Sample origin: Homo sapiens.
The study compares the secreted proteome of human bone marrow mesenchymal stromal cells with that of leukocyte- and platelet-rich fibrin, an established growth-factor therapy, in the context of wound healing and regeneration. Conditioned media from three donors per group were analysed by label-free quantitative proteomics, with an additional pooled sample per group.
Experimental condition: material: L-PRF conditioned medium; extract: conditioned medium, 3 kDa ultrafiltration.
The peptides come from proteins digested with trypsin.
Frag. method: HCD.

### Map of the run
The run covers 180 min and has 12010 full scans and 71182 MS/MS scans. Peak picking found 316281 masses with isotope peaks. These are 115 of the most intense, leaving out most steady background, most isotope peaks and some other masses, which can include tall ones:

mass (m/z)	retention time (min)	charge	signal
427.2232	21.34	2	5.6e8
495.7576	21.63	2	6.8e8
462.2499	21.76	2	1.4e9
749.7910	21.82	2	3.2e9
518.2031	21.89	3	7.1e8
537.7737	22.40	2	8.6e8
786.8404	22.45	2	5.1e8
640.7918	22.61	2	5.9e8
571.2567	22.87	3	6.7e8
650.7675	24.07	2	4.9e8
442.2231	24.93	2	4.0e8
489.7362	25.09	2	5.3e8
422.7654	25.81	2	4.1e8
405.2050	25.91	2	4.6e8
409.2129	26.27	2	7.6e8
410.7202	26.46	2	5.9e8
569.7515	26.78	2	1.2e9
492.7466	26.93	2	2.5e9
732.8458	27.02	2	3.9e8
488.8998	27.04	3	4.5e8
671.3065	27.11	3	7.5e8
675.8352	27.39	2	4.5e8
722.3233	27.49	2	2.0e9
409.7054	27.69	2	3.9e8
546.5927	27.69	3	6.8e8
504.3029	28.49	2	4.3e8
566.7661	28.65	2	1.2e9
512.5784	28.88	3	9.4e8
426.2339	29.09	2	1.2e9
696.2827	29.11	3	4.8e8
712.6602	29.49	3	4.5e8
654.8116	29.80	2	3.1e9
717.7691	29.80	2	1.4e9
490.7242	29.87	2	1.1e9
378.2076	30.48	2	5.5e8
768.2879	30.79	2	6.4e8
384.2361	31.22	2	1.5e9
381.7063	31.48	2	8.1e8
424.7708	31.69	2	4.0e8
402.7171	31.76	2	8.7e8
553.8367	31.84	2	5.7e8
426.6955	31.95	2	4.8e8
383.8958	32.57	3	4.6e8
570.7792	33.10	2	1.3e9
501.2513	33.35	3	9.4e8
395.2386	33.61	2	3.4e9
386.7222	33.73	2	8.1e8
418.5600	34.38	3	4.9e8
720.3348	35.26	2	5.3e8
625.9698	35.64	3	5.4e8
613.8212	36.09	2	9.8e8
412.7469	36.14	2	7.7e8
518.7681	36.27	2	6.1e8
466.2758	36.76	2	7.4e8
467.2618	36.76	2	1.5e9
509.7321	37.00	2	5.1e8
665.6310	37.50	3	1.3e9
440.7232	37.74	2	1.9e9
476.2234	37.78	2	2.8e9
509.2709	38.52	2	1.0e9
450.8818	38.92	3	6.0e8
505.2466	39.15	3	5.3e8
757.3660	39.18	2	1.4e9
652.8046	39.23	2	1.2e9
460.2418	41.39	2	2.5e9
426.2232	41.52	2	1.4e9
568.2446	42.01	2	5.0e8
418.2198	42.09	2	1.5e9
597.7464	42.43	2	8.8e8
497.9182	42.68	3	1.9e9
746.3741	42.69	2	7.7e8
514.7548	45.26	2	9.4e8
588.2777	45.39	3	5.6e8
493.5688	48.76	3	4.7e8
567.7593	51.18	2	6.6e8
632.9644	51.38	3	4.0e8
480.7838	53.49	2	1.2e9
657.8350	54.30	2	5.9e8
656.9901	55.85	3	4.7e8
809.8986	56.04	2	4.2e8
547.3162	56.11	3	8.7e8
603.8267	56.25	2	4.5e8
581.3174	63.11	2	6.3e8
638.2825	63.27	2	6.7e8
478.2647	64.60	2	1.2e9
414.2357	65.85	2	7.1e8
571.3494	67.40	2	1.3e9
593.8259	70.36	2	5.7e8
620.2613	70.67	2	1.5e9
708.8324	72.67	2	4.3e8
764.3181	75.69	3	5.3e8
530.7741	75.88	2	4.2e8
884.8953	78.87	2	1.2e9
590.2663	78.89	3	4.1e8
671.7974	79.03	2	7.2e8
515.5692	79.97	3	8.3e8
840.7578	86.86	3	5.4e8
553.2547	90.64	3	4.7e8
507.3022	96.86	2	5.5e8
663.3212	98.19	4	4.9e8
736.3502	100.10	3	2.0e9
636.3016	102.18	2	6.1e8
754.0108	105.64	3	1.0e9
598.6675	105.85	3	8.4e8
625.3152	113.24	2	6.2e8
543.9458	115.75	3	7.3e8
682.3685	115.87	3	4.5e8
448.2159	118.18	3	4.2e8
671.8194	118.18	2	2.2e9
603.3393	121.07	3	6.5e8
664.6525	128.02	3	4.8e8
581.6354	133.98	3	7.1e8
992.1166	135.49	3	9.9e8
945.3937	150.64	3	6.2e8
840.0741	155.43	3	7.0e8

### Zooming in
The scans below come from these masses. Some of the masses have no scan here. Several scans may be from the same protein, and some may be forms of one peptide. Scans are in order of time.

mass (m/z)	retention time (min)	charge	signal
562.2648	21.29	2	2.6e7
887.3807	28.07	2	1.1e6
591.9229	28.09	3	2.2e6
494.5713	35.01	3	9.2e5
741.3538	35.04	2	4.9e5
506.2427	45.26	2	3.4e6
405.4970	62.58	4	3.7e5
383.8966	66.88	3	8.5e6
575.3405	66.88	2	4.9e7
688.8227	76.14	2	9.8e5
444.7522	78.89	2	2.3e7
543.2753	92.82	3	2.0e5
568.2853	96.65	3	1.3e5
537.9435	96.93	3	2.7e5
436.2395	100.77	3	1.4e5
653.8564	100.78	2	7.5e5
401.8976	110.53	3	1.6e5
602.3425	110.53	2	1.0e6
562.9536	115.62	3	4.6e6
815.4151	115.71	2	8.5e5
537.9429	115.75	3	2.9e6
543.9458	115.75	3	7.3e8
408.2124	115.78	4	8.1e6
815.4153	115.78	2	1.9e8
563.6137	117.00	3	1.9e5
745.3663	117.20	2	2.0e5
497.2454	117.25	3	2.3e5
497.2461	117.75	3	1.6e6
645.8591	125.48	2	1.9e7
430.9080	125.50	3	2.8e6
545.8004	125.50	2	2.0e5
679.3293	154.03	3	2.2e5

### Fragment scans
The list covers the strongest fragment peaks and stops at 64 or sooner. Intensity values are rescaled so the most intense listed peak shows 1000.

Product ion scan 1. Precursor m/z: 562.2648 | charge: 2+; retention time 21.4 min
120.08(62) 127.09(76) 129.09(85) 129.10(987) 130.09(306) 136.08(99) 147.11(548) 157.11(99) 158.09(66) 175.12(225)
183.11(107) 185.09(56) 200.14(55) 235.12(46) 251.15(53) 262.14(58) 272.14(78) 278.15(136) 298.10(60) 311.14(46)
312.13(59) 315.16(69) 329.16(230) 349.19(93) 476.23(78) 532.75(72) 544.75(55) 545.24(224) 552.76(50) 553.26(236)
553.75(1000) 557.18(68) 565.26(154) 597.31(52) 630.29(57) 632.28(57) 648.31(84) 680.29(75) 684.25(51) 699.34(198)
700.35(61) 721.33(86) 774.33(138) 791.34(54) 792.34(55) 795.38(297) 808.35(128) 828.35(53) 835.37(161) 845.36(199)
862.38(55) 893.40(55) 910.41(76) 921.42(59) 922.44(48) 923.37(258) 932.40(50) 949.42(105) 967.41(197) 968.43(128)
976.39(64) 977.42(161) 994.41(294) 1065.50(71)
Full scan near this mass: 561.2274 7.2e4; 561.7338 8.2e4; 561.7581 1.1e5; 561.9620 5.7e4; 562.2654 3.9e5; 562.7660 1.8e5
Assignment: RGDFSSANNR, 0.99
Protein: Fibrinogen alpha chain (FGA, P02671)
Fragment ions:
120.08,immonium F
157.11,y1-H2O
158.09,y1-NH3
175.12,y1
272.14,y2-NH3
311.14,b3-H2O
312.13,b3-NH3
329.16,b3
476.23,b4
545.24,b5-H2O
553.26,parent-H2O^2+
553.75,parent-NH3^2+
630.29,y6-H2O
632.28,b6-H2O
648.31,y6
721.33,b7
795.38,y7
835.37,b8
910.41,y8
921.42,a9
932.40,b9-NH3
949.42,b9
967.41,y9

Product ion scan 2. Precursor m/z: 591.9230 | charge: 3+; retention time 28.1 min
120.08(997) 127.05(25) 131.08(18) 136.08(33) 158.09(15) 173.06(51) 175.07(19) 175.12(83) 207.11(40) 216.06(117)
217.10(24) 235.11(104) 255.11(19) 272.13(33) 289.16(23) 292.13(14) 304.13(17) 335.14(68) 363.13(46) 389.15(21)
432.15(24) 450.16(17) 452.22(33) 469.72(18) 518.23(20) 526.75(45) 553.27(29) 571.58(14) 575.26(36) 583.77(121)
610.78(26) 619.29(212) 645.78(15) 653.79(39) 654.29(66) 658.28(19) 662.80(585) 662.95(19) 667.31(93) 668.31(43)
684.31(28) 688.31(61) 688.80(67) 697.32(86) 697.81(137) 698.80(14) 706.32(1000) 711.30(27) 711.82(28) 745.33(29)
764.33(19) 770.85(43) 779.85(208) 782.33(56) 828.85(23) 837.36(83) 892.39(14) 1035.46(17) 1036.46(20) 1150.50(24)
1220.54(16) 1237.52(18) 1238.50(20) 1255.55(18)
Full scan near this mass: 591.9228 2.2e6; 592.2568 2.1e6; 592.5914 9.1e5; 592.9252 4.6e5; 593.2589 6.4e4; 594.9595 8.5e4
Assignment: (+43.01)-GDFSSANNRDNTYNR, 0.90
Protein: Fibrinogen alpha chain (FGA, P02671)
Fragment ions:
120.08,immonium F
136.08,immonium Y
158.09,y1-NH3
175.07,int. SS
175.12,y1
207.11,int. FS-CO
216.06,b2
217.10,int. FS-H2O
235.11,int. FS
272.13,y2-NH3
289.16,y2
335.14,a3
363.13,b3
432.15,b4-H2O
450.16,b4
452.22,y3
469.72,y7^2+
518.23,y8-NH3^2+
526.75,y8^2+
553.27,y4
575.26,y9-NH3^2+
583.77,y9^2+
610.78,y10-NH3^2+
619.29,y10^2+
653.79,y11-H2O^2+
654.29,y11-NH3^2+
662.80,y11^2+
667.31,y5
697.32,y12-H2O^2+
697.81,y12-NH3^2+
706.32,y12^2+
764.33,y6-H2O
770.85,y13-H2O^2+
779.85,y13^2+
782.33,y6
828.85,y14-NH3^2+
837.36,y14^2+
1035.46,y8-NH3
1036.46,y8-NH3 isotope
1220.54,y10-NH3

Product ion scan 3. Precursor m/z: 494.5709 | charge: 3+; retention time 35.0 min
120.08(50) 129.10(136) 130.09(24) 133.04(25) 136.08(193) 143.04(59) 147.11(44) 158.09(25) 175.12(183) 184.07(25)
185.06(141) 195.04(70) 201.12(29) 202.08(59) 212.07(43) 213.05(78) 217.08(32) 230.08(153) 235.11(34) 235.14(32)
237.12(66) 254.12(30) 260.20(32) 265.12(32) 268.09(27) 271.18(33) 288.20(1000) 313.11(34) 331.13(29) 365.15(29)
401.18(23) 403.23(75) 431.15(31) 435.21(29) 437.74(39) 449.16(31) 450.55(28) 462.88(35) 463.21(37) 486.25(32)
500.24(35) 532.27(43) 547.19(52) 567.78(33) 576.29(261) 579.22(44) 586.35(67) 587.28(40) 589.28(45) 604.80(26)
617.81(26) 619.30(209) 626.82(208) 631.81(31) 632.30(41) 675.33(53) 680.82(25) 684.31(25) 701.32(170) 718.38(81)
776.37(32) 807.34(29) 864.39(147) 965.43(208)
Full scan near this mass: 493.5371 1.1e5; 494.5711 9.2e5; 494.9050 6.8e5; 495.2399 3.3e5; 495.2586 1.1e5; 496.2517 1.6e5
Assignment: DNTYNRVSEDLR, 0.99
Protein: Fibrinogen alpha chain (FGA, P02671)
Fragment ions:
136.08,immonium Y
158.09,y1-NH3
175.12,y1
202.08,a2
212.07,b2-H2O
213.05,b2-NH3
217.08,int. SE
230.08,b2
237.12,int. TY-CO
265.12,int. TY
271.18,y2-NH3
288.20,y2
313.11,b3-H2O
331.13,b3
403.23,y3
437.74,y7^2+
486.25,y8-NH3^2+
532.27,y4
567.78,y9-NH3^2+
576.29,y9^2+
617.81,y10-H2O^2+
619.30,y5
626.82,y10^2+
675.33,y11-NH3^2+
718.38,y6

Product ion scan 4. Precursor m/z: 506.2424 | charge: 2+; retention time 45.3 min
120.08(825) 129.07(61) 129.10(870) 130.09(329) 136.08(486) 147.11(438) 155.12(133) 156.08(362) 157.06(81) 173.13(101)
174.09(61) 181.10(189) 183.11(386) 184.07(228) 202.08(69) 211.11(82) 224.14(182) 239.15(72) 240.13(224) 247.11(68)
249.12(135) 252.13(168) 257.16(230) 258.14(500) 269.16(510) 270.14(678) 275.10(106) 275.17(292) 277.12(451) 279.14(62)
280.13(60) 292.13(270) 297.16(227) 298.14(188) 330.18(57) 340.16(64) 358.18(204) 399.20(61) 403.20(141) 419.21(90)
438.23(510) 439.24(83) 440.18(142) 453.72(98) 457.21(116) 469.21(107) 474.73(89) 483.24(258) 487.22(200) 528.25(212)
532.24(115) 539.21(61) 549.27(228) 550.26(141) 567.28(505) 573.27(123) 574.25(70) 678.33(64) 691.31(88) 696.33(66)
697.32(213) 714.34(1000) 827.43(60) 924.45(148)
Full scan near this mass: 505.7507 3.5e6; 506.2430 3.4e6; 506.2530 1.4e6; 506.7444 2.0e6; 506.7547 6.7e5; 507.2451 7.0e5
Assignment: N(-17.03)SLFEYQK, 0.50; alternatively anything else, 0.50
Protein: Fibrinogen alpha chain (FGA, P02671), if the peptide is right
Fragment ions:
120.08,immonium F
129.10,y1-H2O
130.09,y1-NH3
136.08,immonium Y
147.11,y1
157.06,a2
249.12,int. FE-CO
257.16,y2-H2O
258.14,y2-NH3
270.14,a3
275.17,y2
277.12,int. FE
280.13,b3-H2O
292.13,int. YQ
298.14,b3
438.23,y3
440.18,int. FEY
549.27,y4-H2O
550.26,y4-NH3
567.28,y4
574.25,b5
696.33,y5-H2O
697.32,y5-NH3
714.34,y5
827.43,y6

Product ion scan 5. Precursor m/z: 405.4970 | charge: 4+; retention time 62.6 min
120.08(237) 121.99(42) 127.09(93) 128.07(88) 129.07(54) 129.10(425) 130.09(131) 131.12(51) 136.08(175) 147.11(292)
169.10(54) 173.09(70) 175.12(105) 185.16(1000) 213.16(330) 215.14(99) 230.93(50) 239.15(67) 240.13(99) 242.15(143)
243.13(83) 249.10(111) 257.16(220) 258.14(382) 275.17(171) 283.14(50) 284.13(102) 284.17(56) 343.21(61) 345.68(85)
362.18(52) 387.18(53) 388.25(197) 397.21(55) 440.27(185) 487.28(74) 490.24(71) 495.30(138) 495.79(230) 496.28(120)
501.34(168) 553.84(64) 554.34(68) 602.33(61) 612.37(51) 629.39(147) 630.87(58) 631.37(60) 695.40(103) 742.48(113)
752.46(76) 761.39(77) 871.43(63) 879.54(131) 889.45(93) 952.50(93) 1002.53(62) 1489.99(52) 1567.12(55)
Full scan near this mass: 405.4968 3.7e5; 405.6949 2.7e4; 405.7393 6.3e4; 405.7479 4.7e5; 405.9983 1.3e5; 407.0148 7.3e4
Assignment: (+43.01)-VIEKVQHIQLLQK, 0.75; alternatively VIEK(+43.01)VQHIQLLQK, 0.10; alternatively anything else, 0.15
Too few site-determining ions to place the modification firmly.
Protein: Fibrinogen alpha chain (FGA, P02671)
Fragment ions, taking the likeliest candidate:
129.10,y1-H2O
130.09,y1-NH3
147.11,y1
257.16,b4^2+
258.14,y2-NH3
275.17,y2
388.25,y3
440.27,y7^2+
487.28,b8-NH3^2+
495.30,b4-H2O
495.79,b8^2+
496.28,b4-NH3
501.34,y4
553.84,y9^2+
554.34,y9^2+ isotope
612.37,b5
629.39,y5
742.48,y6
879.54,y7

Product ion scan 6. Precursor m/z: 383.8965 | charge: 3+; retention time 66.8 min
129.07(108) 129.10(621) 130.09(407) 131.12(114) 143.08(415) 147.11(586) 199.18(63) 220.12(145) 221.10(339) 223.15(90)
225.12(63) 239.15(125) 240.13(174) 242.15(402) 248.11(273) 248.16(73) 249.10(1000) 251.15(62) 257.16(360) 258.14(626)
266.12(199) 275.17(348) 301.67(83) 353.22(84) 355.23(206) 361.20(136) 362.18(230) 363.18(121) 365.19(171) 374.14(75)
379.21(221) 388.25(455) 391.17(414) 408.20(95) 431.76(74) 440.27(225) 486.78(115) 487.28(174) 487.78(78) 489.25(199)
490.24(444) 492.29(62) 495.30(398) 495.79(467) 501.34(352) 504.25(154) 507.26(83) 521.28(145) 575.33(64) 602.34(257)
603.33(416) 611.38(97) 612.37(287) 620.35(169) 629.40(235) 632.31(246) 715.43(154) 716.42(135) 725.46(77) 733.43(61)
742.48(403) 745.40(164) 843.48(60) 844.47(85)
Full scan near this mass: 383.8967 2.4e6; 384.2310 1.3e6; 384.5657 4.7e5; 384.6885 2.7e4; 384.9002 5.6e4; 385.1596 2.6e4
Assignment: (+43.01)-VQHIQLLQK, 0.85; alternatively anything else, 0.15
Protein: Fibrinogen alpha chain (FGA, P02671)
Fragment ions:
129.10,y1-H2O
130.09,y1-NH3
143.08,b1
147.11,y1
223.15,int. HI-CO
242.15,int. IQ
251.15,int. HI
257.16,y2-H2O
258.14,y2-NH3
266.12,int. QH
275.17,y2
355.23,int. IQL
379.21,int. QHI
388.25,y3
391.17,b3-NH3
408.20,b3
431.76,y7-NH3^2+
440.27,y7^2+
492.29,int. HIQL
495.79,y8-NH3^2+
501.34,y4
504.25,b4-NH3
507.26,int. QHIQ
521.28,b4
612.37,y5-NH3
629.40,y5
632.31,b5-NH3
725.46,y6-NH3
742.48,y6
745.40,b6-NH3

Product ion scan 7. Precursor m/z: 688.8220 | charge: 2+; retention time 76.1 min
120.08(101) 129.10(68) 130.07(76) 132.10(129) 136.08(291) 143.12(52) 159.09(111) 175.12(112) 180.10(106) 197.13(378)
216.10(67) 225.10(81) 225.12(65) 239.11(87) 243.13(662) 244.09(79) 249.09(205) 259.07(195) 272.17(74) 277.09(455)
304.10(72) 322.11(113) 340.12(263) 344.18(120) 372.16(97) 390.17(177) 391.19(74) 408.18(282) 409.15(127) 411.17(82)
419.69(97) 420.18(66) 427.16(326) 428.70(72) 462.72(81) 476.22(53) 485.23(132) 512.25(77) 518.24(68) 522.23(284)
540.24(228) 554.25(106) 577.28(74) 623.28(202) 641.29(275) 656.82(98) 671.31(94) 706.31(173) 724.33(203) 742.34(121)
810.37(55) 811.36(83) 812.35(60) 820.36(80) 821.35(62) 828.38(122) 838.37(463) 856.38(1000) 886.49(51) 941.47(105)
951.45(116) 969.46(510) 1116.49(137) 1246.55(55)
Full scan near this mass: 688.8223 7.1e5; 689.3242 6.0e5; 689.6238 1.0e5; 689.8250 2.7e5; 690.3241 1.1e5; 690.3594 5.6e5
Assignment: DSHSLTTNIM(+15.99)EI, 0.99
Protein: Fibrinogen alpha chain (FGA, P02671)
Fragment ions:
132.10,y1
216.10,int. TN
225.10,int. SH
243.13,y2-H2O
249.09,int. M(+15.99)E-CO
259.07,int. M(+15.99)E-H2O
277.09,int. M(+15.99)E
322.11,b3-H2O
340.12,b3
344.18,y3-CH4SO
390.17,y3-H2O
408.18,y3
409.15,b4-H2O
419.69,b8-H2O^2+
420.18,b8-NH3^2+
427.16,b4
428.70,b8^2+
476.22,b9-H2O^2+
485.23,b9^2+
512.25,a5
522.23,b5-H2O
540.24,b5
623.28,b11^2+
641.29,b6
656.82,parent-CH4SO^2+
724.33,b7-H2O
742.34,b7
820.36,y7-NH3
828.38,a8
838.37,b8-H2O
856.38,b8
886.49,y8-CH4SO
941.47,a9
951.45,b9-H2O
969.46,b9
1116.49,b10

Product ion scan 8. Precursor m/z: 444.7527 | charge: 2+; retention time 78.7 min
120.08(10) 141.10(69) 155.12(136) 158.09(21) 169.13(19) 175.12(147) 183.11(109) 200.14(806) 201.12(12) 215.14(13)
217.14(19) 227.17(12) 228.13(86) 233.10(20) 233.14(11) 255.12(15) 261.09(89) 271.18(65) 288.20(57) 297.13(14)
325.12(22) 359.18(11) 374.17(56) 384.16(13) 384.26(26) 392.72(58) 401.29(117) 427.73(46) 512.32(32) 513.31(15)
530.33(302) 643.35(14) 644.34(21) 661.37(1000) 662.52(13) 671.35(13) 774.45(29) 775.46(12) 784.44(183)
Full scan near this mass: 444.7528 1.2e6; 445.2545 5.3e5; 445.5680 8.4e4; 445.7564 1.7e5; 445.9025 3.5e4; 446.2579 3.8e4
Assignment: NIMEILR, 0.99
Protein: Fibrinogen alpha chain (FGA, P02671)
Fragment ions:
158.09,y1-NH3
175.12,y1
200.14,a2
227.17,int. IL
228.13,b2
233.10,int. ME-CO
261.09,int. ME
271.18,y2-NH3
288.20,y2
359.18,b3
374.17,int. IME
384.26,y3-NH3
401.29,y3
512.32,y4-H2O
530.33,y4
643.35,y5-H2O
644.34,y5-NH3
661.37,y5
774.45,y6

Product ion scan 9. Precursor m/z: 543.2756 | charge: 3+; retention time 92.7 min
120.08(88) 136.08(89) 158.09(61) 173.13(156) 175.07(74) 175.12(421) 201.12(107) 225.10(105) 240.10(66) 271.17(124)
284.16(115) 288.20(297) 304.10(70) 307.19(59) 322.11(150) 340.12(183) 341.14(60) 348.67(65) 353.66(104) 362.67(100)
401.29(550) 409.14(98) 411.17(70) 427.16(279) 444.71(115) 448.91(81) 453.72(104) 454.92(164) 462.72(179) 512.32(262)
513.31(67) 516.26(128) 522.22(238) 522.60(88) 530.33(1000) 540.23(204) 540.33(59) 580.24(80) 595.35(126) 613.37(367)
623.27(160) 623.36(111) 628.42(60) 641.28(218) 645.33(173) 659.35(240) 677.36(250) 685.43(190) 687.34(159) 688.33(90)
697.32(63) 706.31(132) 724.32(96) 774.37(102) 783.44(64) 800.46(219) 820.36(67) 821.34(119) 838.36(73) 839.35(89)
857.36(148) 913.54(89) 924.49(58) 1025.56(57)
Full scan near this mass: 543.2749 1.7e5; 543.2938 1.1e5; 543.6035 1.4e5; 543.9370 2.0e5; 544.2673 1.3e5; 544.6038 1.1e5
Assignment: unidentified

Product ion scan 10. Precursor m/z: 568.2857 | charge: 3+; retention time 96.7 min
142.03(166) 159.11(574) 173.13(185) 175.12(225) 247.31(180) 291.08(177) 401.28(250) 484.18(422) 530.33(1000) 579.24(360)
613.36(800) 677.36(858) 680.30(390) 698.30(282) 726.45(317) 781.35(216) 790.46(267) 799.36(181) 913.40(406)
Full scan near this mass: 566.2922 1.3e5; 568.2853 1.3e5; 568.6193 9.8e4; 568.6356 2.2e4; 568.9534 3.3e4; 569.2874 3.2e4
Assignment: (+57.02)-DSHSLTTNIM(+15.99)EILR, 0.45; alternatively DSH(+57.02)SLTTNIM(+15.99)EILR, 0.25; alternatively anything else, 0.30
Too few site-determining ions to place the modification firmly.
Protein: Fibrinogen alpha chain (FGA, P02671), if the peptide is right
Fragment ions, taking the likeliest candidate:
175.12,y1
401.28,y3
484.18,b4
530.33,y4
579.24,b5-H2O
613.36,y5-CH4SO
677.36,y5
680.30,b6-H2O
698.30,b6
726.45,y6-CH4SO
781.35,b7-H2O
790.46,y6
799.36,b7
913.40,b8

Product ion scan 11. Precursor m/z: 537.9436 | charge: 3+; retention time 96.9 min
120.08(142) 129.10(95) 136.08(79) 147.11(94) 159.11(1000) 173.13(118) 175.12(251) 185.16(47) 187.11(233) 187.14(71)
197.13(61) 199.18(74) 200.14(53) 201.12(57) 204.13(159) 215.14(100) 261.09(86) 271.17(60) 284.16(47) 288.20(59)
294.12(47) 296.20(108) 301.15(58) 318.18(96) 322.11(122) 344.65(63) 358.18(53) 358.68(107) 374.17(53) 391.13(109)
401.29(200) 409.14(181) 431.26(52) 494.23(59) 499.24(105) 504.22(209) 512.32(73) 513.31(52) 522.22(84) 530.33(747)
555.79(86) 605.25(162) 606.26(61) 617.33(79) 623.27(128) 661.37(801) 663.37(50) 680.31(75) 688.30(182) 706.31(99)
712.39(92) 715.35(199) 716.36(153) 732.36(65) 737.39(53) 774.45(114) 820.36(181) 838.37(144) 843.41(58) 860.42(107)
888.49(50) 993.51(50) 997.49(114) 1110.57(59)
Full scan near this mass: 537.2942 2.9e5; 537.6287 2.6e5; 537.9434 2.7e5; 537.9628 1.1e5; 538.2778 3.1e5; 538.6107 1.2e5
Assignment: D(-18.01)SHSLTTNIMEILR, 0.30; alternatively DS(-18.01)HSLTTNIMEILR, 0.30; alternatively DSHS(-18.01)LTTNIMEILR, 0.30
Too few site-determining ions to place the modification firmly.
Protein: Fibrinogen alpha chain (FGA, P02671)
Fragment ions, taking the likeliest candidate:
173.13,int. SL-CO
175.12,y1
187.14,int. LT-CO
197.13,int. LT-H2O
201.12,int. SL
215.14,int. LT
261.09,int. ME
271.17,y2-NH3
288.20,y2
294.12,a3
322.11,b3
374.17,int. IME
391.13,b4-H2O
401.29,y3
409.14,b4
494.23,a5
504.22,b5-H2O
512.32,y4-H2O
522.22,b5
530.33,y4
606.26,b11^2+
623.27,b6
661.37,y5
706.31,b7-H2O
774.45,y6
820.36,b8-H2O
838.37,b8
888.49,y7

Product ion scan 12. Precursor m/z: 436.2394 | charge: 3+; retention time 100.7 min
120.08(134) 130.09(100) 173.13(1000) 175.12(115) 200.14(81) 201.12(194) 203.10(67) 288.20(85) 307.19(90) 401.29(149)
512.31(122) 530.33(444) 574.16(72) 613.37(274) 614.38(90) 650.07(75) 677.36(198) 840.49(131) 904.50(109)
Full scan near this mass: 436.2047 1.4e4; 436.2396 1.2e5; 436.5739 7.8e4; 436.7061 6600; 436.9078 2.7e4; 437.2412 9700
Compared with scan 8, the neutral mass is about 418.21 Da heavier. The peaks in common include scan 8's y1, y2, y3 and y4.
Assignment: SLTTNIM(+15.99)EILR, 0.99
Protein: Fibrinogen alpha chain (FGA, P02671)
Fragment ions:
173.13,a2
175.12,y1
201.12,b2
203.10,int. TT
288.20,y2
401.29,y3
512.31,y4-H2O
530.33,y4
613.37,y5-CH4SO
677.36,y5
840.49,y7-CH4SO
904.50,y7

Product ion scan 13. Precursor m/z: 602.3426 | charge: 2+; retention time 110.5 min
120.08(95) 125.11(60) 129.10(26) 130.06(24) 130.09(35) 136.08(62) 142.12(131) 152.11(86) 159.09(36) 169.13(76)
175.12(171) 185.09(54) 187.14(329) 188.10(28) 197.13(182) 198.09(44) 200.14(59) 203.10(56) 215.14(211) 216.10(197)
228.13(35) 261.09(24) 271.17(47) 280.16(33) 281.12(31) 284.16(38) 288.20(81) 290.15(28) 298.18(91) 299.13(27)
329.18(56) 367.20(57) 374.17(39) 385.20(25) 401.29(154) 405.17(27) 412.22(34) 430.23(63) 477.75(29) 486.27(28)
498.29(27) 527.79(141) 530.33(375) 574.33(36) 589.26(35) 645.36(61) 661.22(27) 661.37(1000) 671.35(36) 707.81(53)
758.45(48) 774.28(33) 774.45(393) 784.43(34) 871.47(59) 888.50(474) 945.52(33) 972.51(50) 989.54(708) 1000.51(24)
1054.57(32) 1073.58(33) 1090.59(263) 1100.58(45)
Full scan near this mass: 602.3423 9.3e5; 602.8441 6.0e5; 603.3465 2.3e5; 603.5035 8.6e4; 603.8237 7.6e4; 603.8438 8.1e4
Compared with scan 8, this peptide measures about 315.18 Da heavier. The peaks in common include scan 8's y1, y2, y3, y4, y5 and y6.
Assignment: LTTNIMEILR, 0.99
Protein: Fibrinogen alpha chain (FGA, P02671)
Fragment ions:
175.12,y1
185.09,int. TT-H2O
187.14,a2
188.10,int. TN-CO
197.13,b2-H2O
198.09,int. TN-H2O
200.14,int. NI-CO
203.10,int. TT
215.14,b2
216.10,int. TN
228.13,int. NI
261.09,int. ME
271.17,y2-NH3
288.20,y2
298.18,b3-H2O
329.18,int. TNI
374.17,int. IME
401.29,y3
412.22,b4-H2O
430.23,b4
486.27,y8-H2O^2+
530.33,y4
661.37,y5
774.45,y6
871.47,y7-NH3
888.50,y7
972.51,y8-NH3
989.54,y8
1090.59,y9

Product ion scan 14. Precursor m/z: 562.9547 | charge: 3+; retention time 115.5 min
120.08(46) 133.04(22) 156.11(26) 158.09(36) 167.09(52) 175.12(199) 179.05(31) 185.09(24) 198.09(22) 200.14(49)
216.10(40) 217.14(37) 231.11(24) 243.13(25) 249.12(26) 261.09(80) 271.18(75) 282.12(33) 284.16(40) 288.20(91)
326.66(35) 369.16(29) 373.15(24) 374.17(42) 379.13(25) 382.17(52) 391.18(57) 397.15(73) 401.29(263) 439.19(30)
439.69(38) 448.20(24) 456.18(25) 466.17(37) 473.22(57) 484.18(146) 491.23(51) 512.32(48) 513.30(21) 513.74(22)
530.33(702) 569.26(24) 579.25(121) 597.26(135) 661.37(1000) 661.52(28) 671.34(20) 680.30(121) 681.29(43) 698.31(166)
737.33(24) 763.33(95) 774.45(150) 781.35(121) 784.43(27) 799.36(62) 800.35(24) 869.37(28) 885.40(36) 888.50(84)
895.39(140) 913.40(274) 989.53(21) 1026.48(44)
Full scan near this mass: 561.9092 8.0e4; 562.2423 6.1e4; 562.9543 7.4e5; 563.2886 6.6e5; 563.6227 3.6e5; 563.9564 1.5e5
Against scan 13, this peptide measures about 483.17 Da heavier. Recurring here: that scan's y1, y2, y3, y4, y5, y6 and y7. Shifted by that mass: that scan's b2 to 698.31 (b6 here), b4 to 913.40 (b8 here).
Assignment: (+57.02)-DSHSLTTNIMEILR, 0.55; alternatively DSH(+57.02)SLTTNIMEILR, 0.15; alternatively anything else, 0.30
Too few site-determining ions to place the modification firmly.
Protein: Fibrinogen alpha chain (FGA, P02671), if the peptide is right
Fragment ions, taking the likeliest candidate:
158.09,y1-NH3
175.12,y1
198.09,int. TN-H2O
216.10,int. TN
243.13,int. EI
261.09,int. ME
271.18,y2-NH3
288.20,y2
374.17,int. IME
379.13,b3-H2O
391.18,b7-H2O^2+
397.15,b3
401.29,y3
448.20,b8-H2O^2+
456.18,a4
466.17,b4-H2O
484.18,b4
512.32,y4-H2O
513.30,y4-NH3
513.74,b9^2+
530.33,y4
569.26,a5
579.25,b5-H2O
597.26,b5
661.37,y5
680.30,b6-H2O
698.31,b6
774.45,y6
781.35,b7-H2O
799.36,b7
888.50,y7
895.39,b8-H2O
913.40,b8
1026.48,b9

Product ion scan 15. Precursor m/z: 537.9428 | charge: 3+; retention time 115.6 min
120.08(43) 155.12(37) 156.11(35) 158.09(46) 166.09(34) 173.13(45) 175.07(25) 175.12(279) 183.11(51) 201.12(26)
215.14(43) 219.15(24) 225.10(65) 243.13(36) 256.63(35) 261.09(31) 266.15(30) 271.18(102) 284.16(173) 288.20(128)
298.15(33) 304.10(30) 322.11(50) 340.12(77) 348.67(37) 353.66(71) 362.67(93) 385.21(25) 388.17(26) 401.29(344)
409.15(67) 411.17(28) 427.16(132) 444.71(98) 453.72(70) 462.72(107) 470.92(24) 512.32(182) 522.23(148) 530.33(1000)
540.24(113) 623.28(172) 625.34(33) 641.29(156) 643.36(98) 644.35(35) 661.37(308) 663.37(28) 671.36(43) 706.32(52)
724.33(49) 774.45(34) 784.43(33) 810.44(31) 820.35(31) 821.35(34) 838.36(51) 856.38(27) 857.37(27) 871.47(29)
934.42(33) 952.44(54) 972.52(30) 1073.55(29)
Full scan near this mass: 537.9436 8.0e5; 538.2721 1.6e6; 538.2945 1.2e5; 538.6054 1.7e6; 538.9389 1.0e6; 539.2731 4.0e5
Relative to scan 13, this peptide measures about 408.14 Da heavier. Recurring here: scan 13's y1, y2, y3, y4, y5 and y6. Moved by the same mass: scan 13's b4 to 838.36 (b8 here).
Assignment: DSHSLTT(-18.01)NIMEILR, 0.60; alternatively DSHSLT(-18.01)TNIMEILR, 0.30
Too few site-determining ions to place the modification firmly.
Protein: Fibrinogen alpha chain (FGA, P02671)
Fragment ions, taking the likeliest candidate:
158.09,y1-NH3
173.13,int. SL-CO
175.07,a2
175.12,y1
183.11,int. SL-H2O
201.12,int. SL
215.14,int. LT
225.10,int. SH
243.13,int. EI
261.09,int. ME
271.18,y2-NH3
288.20,y2
322.11,b3-H2O
340.12,b3
353.66,b7-H2O^2+
362.67,b7^2+
385.21,int. SLTT(-18.01)
401.29,y3
409.15,b4-H2O
411.17,b8-NH3^2+
427.16,b4
512.32,y4-H2O
522.23,b5-H2O
530.33,y4
540.24,b5
623.28,b6-H2O
641.29,b6
643.36,y5-H2O
661.37,y5
706.32,b7-H2O
724.33,b7
774.45,y6
820.35,b8-H2O
821.35,b8-NH3
838.36,b8
871.47,y7-NH3
934.42,b9-NH3

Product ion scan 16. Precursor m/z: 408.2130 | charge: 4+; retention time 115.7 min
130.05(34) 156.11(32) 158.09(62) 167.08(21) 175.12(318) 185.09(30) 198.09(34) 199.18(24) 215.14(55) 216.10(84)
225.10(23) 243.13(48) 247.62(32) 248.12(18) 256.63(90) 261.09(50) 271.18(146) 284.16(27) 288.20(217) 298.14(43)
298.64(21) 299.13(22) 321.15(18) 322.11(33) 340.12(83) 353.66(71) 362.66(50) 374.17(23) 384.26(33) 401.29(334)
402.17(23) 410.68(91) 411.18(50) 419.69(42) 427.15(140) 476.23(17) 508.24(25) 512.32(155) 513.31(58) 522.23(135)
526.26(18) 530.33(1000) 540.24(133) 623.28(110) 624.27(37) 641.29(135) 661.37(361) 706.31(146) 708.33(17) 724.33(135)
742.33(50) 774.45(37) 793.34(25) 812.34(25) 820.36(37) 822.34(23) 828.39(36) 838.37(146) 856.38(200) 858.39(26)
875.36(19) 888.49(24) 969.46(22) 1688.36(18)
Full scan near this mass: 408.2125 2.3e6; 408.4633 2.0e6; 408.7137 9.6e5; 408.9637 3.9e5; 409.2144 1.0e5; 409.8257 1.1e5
Relative to scan 13, this peptide measures about 426.15 Da heavier. Recurring here: that scan's y1, y2, y3, y4, y5, y6 and y7. Shifted by that mass: scan 13's b2 to 641.29 (b6 here), b4 to 856.38 (b8 here).
Assignment: DSHSLTTNIMEILR, 0.99
Protein: Fibrinogen alpha chain (FGA, P02671)
Fragment ions:
158.09,y1-NH3
175.12,y1
198.09,int. TN-H2O
215.14,int. LT
216.10,int. TN
225.10,int. SH
243.13,int. EI
261.09,int. ME
271.18,y2-NH3
288.20,y2
321.15,b6^2+
322.11,b3-H2O
340.12,b3
362.66,b7-H2O^2+
374.17,int. IME
384.26,y3-NH3
401.29,y3
419.69,b8-H2O^2+
427.15,b4
476.23,b9-H2O^2+
512.32,y4-H2O
522.23,b5-H2O
530.33,y4
540.24,b5
623.28,b6-H2O
641.29,b6
661.37,y5
724.33,b7-H2O
742.33,b7
774.45,y6
828.39,a8
838.37,b8-H2O
856.38,b8
888.49,y7
969.46,b9

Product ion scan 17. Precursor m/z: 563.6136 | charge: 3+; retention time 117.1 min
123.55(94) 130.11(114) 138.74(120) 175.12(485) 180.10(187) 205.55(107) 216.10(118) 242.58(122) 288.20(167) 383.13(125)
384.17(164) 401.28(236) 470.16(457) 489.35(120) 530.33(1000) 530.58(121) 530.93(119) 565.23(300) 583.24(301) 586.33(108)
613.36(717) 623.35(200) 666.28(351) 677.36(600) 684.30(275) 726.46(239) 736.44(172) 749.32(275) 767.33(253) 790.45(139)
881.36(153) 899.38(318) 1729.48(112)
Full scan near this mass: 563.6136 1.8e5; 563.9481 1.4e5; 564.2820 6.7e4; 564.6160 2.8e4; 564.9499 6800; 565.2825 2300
Relative to scan 16, this peptide measures about 59.00 Da heavier. The peaks in common include scan 16's y1, y2, y3 and y4.
Assignment: (+43.01)-DSHSLTTNIM(+15.99)EILR, 0.90
Protein: Fibrinogen alpha chain (FGA, P02671)
Fragment ions:
175.12,y1
216.10,int. TN
288.20,y2
383.13,b3
384.17,b7-H2O^2+
401.28,y3
470.16,b4
530.33,y4
565.23,b5-H2O
583.24,b5
613.36,y5-CH4SO
666.28,b6-H2O
677.36,y5
684.30,b6
767.33,b7-H2O
790.45,y6
881.36,b8-H2O
899.38,b8

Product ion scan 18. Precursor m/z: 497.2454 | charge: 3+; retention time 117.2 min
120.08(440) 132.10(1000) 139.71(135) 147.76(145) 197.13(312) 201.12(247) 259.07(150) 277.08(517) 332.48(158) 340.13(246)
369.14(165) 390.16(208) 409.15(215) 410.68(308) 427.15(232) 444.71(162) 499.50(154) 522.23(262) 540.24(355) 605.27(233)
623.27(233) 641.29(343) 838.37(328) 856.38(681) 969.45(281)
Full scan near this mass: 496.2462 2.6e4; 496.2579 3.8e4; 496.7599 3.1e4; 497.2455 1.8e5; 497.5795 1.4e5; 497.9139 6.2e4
Against scan 7, this peptide measures about 113.08 Da heavier. The peaks in common include scan 7's b3, b4, b5, b6, b8, b9, b11^2+ and y1.
Assignment: DSHSLTTNIM(+15.99)EIL, 0.99
Protein: Fibrinogen alpha chain (FGA, P02671)
Fragment ions:
132.10,y1
201.12,int. SL
259.07,int. M(+15.99)E-H2O
277.08,int. M(+15.99)E
340.13,b3
390.16,int. IM(+15.99)E
409.15,b4-H2O
427.15,b4
522.23,b5-H2O
540.24,b5
623.27,b11^2+
641.29,b6
838.37,b8-H2O
856.38,b8
969.45,b9

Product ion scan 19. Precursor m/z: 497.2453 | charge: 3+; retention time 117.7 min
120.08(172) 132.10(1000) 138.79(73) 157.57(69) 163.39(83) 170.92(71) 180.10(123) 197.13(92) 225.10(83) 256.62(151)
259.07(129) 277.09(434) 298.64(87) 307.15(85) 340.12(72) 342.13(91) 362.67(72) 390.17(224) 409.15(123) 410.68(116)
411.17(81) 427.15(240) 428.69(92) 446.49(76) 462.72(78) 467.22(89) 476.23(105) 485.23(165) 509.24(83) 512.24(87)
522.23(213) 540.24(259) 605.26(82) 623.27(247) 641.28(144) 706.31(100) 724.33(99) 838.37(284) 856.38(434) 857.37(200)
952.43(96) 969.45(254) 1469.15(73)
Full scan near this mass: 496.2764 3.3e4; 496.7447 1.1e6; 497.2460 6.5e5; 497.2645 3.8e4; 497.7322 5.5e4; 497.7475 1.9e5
The same precursor as scan 18. Recurring here: scan 18's b3, b4, b5, b6, b8, b9, b11^2+ and y1.
Assignment: DSHSLTTNIM(+15.99)EIL, 0.99
Protein: Fibrinogen alpha chain (FGA, P02671)
Fragment ions:
132.10,y1
225.10,int. SH
259.07,int. M(+15.99)E-H2O
277.09,int. M(+15.99)E
340.12,b3
362.67,b7-H2O^2+
390.17,int. IM(+15.99)E
409.15,b4-H2O
427.15,b4
428.69,b8^2+
476.23,b9-H2O^2+
485.23,b9^2+
512.24,a5
522.23,b5-H2O
540.24,b5
623.27,b11^2+
641.28,b6
724.33,b7-H2O
838.37,b8-H2O
856.38,b8
952.43,b9-NH3
969.45,b9

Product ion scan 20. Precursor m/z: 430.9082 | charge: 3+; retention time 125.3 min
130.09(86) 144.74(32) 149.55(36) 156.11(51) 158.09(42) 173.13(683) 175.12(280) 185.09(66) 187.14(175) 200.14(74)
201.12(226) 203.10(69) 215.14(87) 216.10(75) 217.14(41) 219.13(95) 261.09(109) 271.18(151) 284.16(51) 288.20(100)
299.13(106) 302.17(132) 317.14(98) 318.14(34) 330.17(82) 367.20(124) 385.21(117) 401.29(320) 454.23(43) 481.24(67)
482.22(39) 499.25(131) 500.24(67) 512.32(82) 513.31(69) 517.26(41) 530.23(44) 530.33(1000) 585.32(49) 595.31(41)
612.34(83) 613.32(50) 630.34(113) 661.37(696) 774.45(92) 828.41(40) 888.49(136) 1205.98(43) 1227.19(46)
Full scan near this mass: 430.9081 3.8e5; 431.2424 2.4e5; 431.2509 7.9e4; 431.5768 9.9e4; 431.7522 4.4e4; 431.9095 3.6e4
Compared with scan 12, the neutral mass is about 15.99 Da lighter. Recurring here: that scan's b2, y1, y2, y3 and y4. Moved by the same mass: that scan's y5 to 661.37, y7 to 888.49.
Assignment: SLTTNIMEILR, 0.99
Protein: Fibrinogen alpha chain (FGA, P02671)
Fragment ions:
158.09,y1-NH3
173.13,a2
175.12,y1
185.09,int. TT-H2O
187.14,int. LT-CO
201.12,b2
203.10,int. TT
215.14,int. LT
216.10,int. TN
261.09,int. ME
271.18,y2-NH3
284.16,b3-H2O
288.20,y2
299.13,int. TTN-H2O
302.17,b3
317.14,int. TTN
385.21,b4-H2O
401.29,y3
499.25,b5-H2O
500.24,b5-NH3
512.32,y4-H2O
517.26,b5
530.33,y4
612.34,b6-H2O
613.32,b6-NH3
630.34,b6
661.37,y5
774.45,y6
888.49,y7

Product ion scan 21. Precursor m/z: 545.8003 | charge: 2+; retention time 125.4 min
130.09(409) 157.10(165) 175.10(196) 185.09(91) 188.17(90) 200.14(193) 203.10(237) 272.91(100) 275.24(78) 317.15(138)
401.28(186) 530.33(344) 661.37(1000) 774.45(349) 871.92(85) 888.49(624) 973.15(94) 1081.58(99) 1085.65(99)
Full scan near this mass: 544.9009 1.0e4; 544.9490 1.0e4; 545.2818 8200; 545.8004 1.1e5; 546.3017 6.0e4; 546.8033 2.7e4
Relative to scan 13, the neutral mass is about 113.08 Da lighter. Recurring here: that scan's y3, y4, y5, y6 and y7. Shifted by that mass: scan 13's b4 to 317.15 (b3 here).
Assignment: TTNIMEILR, 0.99
Protein: Fibrinogen alpha chain (FGA, P02671)
Fragment ions:
175.10,a2
185.09,b2-H2O
203.10,b2
317.15,b3
401.28,y3
530.33,y4
661.37,y5
774.45,y6
888.49,y7

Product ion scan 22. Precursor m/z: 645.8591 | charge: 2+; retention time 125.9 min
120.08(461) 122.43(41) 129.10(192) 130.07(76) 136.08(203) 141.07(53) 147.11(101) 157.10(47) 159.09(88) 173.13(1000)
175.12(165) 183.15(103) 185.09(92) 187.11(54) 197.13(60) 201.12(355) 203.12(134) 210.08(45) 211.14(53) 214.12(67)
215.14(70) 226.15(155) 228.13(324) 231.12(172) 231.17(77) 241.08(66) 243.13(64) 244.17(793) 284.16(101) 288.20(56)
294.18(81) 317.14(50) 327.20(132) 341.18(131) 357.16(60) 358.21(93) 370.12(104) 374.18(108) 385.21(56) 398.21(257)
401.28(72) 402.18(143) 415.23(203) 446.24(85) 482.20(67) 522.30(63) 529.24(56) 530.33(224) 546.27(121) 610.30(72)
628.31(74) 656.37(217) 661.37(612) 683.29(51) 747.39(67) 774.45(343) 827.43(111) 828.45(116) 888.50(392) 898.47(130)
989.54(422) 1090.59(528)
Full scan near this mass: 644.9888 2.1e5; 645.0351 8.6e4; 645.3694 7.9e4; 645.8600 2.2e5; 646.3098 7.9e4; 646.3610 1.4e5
The same neutral mass as scan 20, in a different charge state. The peaks in common include scan 20's b2, y1, y2, y3, y4, y5, y6 and y7.
Assignment: SLTTNIMEILR, 0.99
Protein: Fibrinogen alpha chain (FGA, P02671)
Fragment ions:
173.13,a2
175.12,y1
197.13,int. LT-H2O
201.12,b2
215.14,int. LT
228.13,int. NI
243.13,int. EI
284.16,b3-H2O
288.20,y2
317.14,int. TTN
385.21,b4-H2O
401.28,y3
530.33,y4
661.37,y5
774.45,y6
888.50,y7
989.54,y8
1090.59,y9

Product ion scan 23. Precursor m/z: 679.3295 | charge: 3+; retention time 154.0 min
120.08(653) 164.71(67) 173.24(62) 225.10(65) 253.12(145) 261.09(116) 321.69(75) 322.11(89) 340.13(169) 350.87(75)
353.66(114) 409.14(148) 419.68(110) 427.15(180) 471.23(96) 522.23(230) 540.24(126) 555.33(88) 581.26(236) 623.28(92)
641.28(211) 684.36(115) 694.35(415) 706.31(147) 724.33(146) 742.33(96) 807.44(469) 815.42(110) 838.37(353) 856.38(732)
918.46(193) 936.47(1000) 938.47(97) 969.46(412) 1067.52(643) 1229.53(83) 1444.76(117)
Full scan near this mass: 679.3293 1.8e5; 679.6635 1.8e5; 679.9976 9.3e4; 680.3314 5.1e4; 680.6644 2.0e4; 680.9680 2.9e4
Compared with scan 16, this peptide measures about 406.14 Da heavier. The peaks in common include that scan's b3, b4, b5, b6, b7, b8 and b9. Shifted by that mass: that scan's y1 to 581.26 (y5 here), y2 to 694.35 (y6 here), y3 to 807.44 (y7 here), y4 to 936.47 (y8 here), y5 to 1067.52 (y9 here).
Assignment: DSHSLTTNIMEILRGDFS, 0.99
Protein: Fibrinogen alpha chain (FGA, P02671)
Fragment ions:
120.08,immonium F
225.10,int. SH
253.12,y2
261.09,int. ME
322.11,b3-H2O
340.13,b3
409.14,b4-H2O
419.68,b8-H2O^2+
427.15,b4
522.23,b5-H2O
540.24,b5
581.26,y5
623.28,b6-H2O
641.28,b6
694.35,y6
724.33,b7-H2O
742.33,b7
807.44,y7
838.37,b8-H2O
856.38,b8
918.46,y8-H2O
936.47,y8
969.46,b9
1067.52,y9
1229.53,b11

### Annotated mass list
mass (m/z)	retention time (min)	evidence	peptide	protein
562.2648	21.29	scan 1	RGDFSSANNR	FGA
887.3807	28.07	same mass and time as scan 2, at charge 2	(+43.01)-GDFSSANNRDNTYNR	FGA
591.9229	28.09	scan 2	(+43.01)-GDFSSANNRDNTYNR	FGA
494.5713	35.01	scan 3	DNTYNRVSEDLR	FGA
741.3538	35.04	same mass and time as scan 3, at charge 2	DNTYNRVSEDLR	FGA
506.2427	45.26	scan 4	N(-17.03)SLFEYQK (uncertain)	FGA, if the peptide is right
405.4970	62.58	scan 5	(+43.01)-VIEKVQHIQLLQK (site uncertain)	FGA
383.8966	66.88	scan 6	(+43.01)-VQHIQLLQK	FGA
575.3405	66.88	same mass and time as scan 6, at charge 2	(+43.01)-VQHIQLLQK	FGA
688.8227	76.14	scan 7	DSHSLTTNIM(+15.99)EI	FGA
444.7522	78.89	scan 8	NIMEILR	FGA
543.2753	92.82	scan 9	unknown	-
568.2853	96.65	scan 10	(+57.02)-DSHSLTTNIM(+15.99)EILR (only a guess)	FGA, if the peptide is right
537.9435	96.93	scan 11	D(-18.01)SHSLTTNIMEILR (site uncertain)	FGA
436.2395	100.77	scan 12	SLTTNIM(+15.99)EILR	FGA
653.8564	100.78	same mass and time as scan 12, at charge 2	SLTTNIM(+15.99)EILR	FGA
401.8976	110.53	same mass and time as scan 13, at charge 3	LTTNIMEILR	FGA
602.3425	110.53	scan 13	LTTNIMEILR	FGA
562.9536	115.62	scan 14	(+57.02)-DSHSLTTNIMEILR (uncertain)	FGA, if the peptide is right
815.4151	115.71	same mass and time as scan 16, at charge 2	DSHSLTTNIMEILR	FGA
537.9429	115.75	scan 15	DSHSLTT(-18.01)NIMEILR (site uncertain)	FGA
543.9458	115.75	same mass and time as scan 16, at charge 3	DSHSLTTNIMEILR	FGA
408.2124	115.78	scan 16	DSHSLTTNIMEILR	FGA
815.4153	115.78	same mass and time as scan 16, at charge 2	DSHSLTTNIMEILR	FGA
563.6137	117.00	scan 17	(+43.01)-DSHSLTTNIM(+15.99)EILR	FGA
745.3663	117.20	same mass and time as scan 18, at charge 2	DSHSLTTNIM(+15.99)EIL	FGA
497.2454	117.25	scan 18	DSHSLTTNIM(+15.99)EIL	FGA
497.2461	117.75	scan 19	DSHSLTTNIM(+15.99)EIL	FGA
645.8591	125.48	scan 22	SLTTNIMEILR	FGA
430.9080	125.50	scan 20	SLTTNIMEILR	FGA
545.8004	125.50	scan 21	TTNIMEILR	FGA
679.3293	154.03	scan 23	DSHSLTTNIMEILRGDFS	FGA

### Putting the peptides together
- Scans 1, 2, 3, 5, 6, 7, 8, 11, 12, 13, 15, 16, 17, 18, 19, 20, 21, 22 and 23: 13 peptides of Fibrinogen alpha chain (FGA, P02671). These scans cover residues 101-135 and 145-157 of its 866 residues. Scans 4, 10 and 14 may belong here too.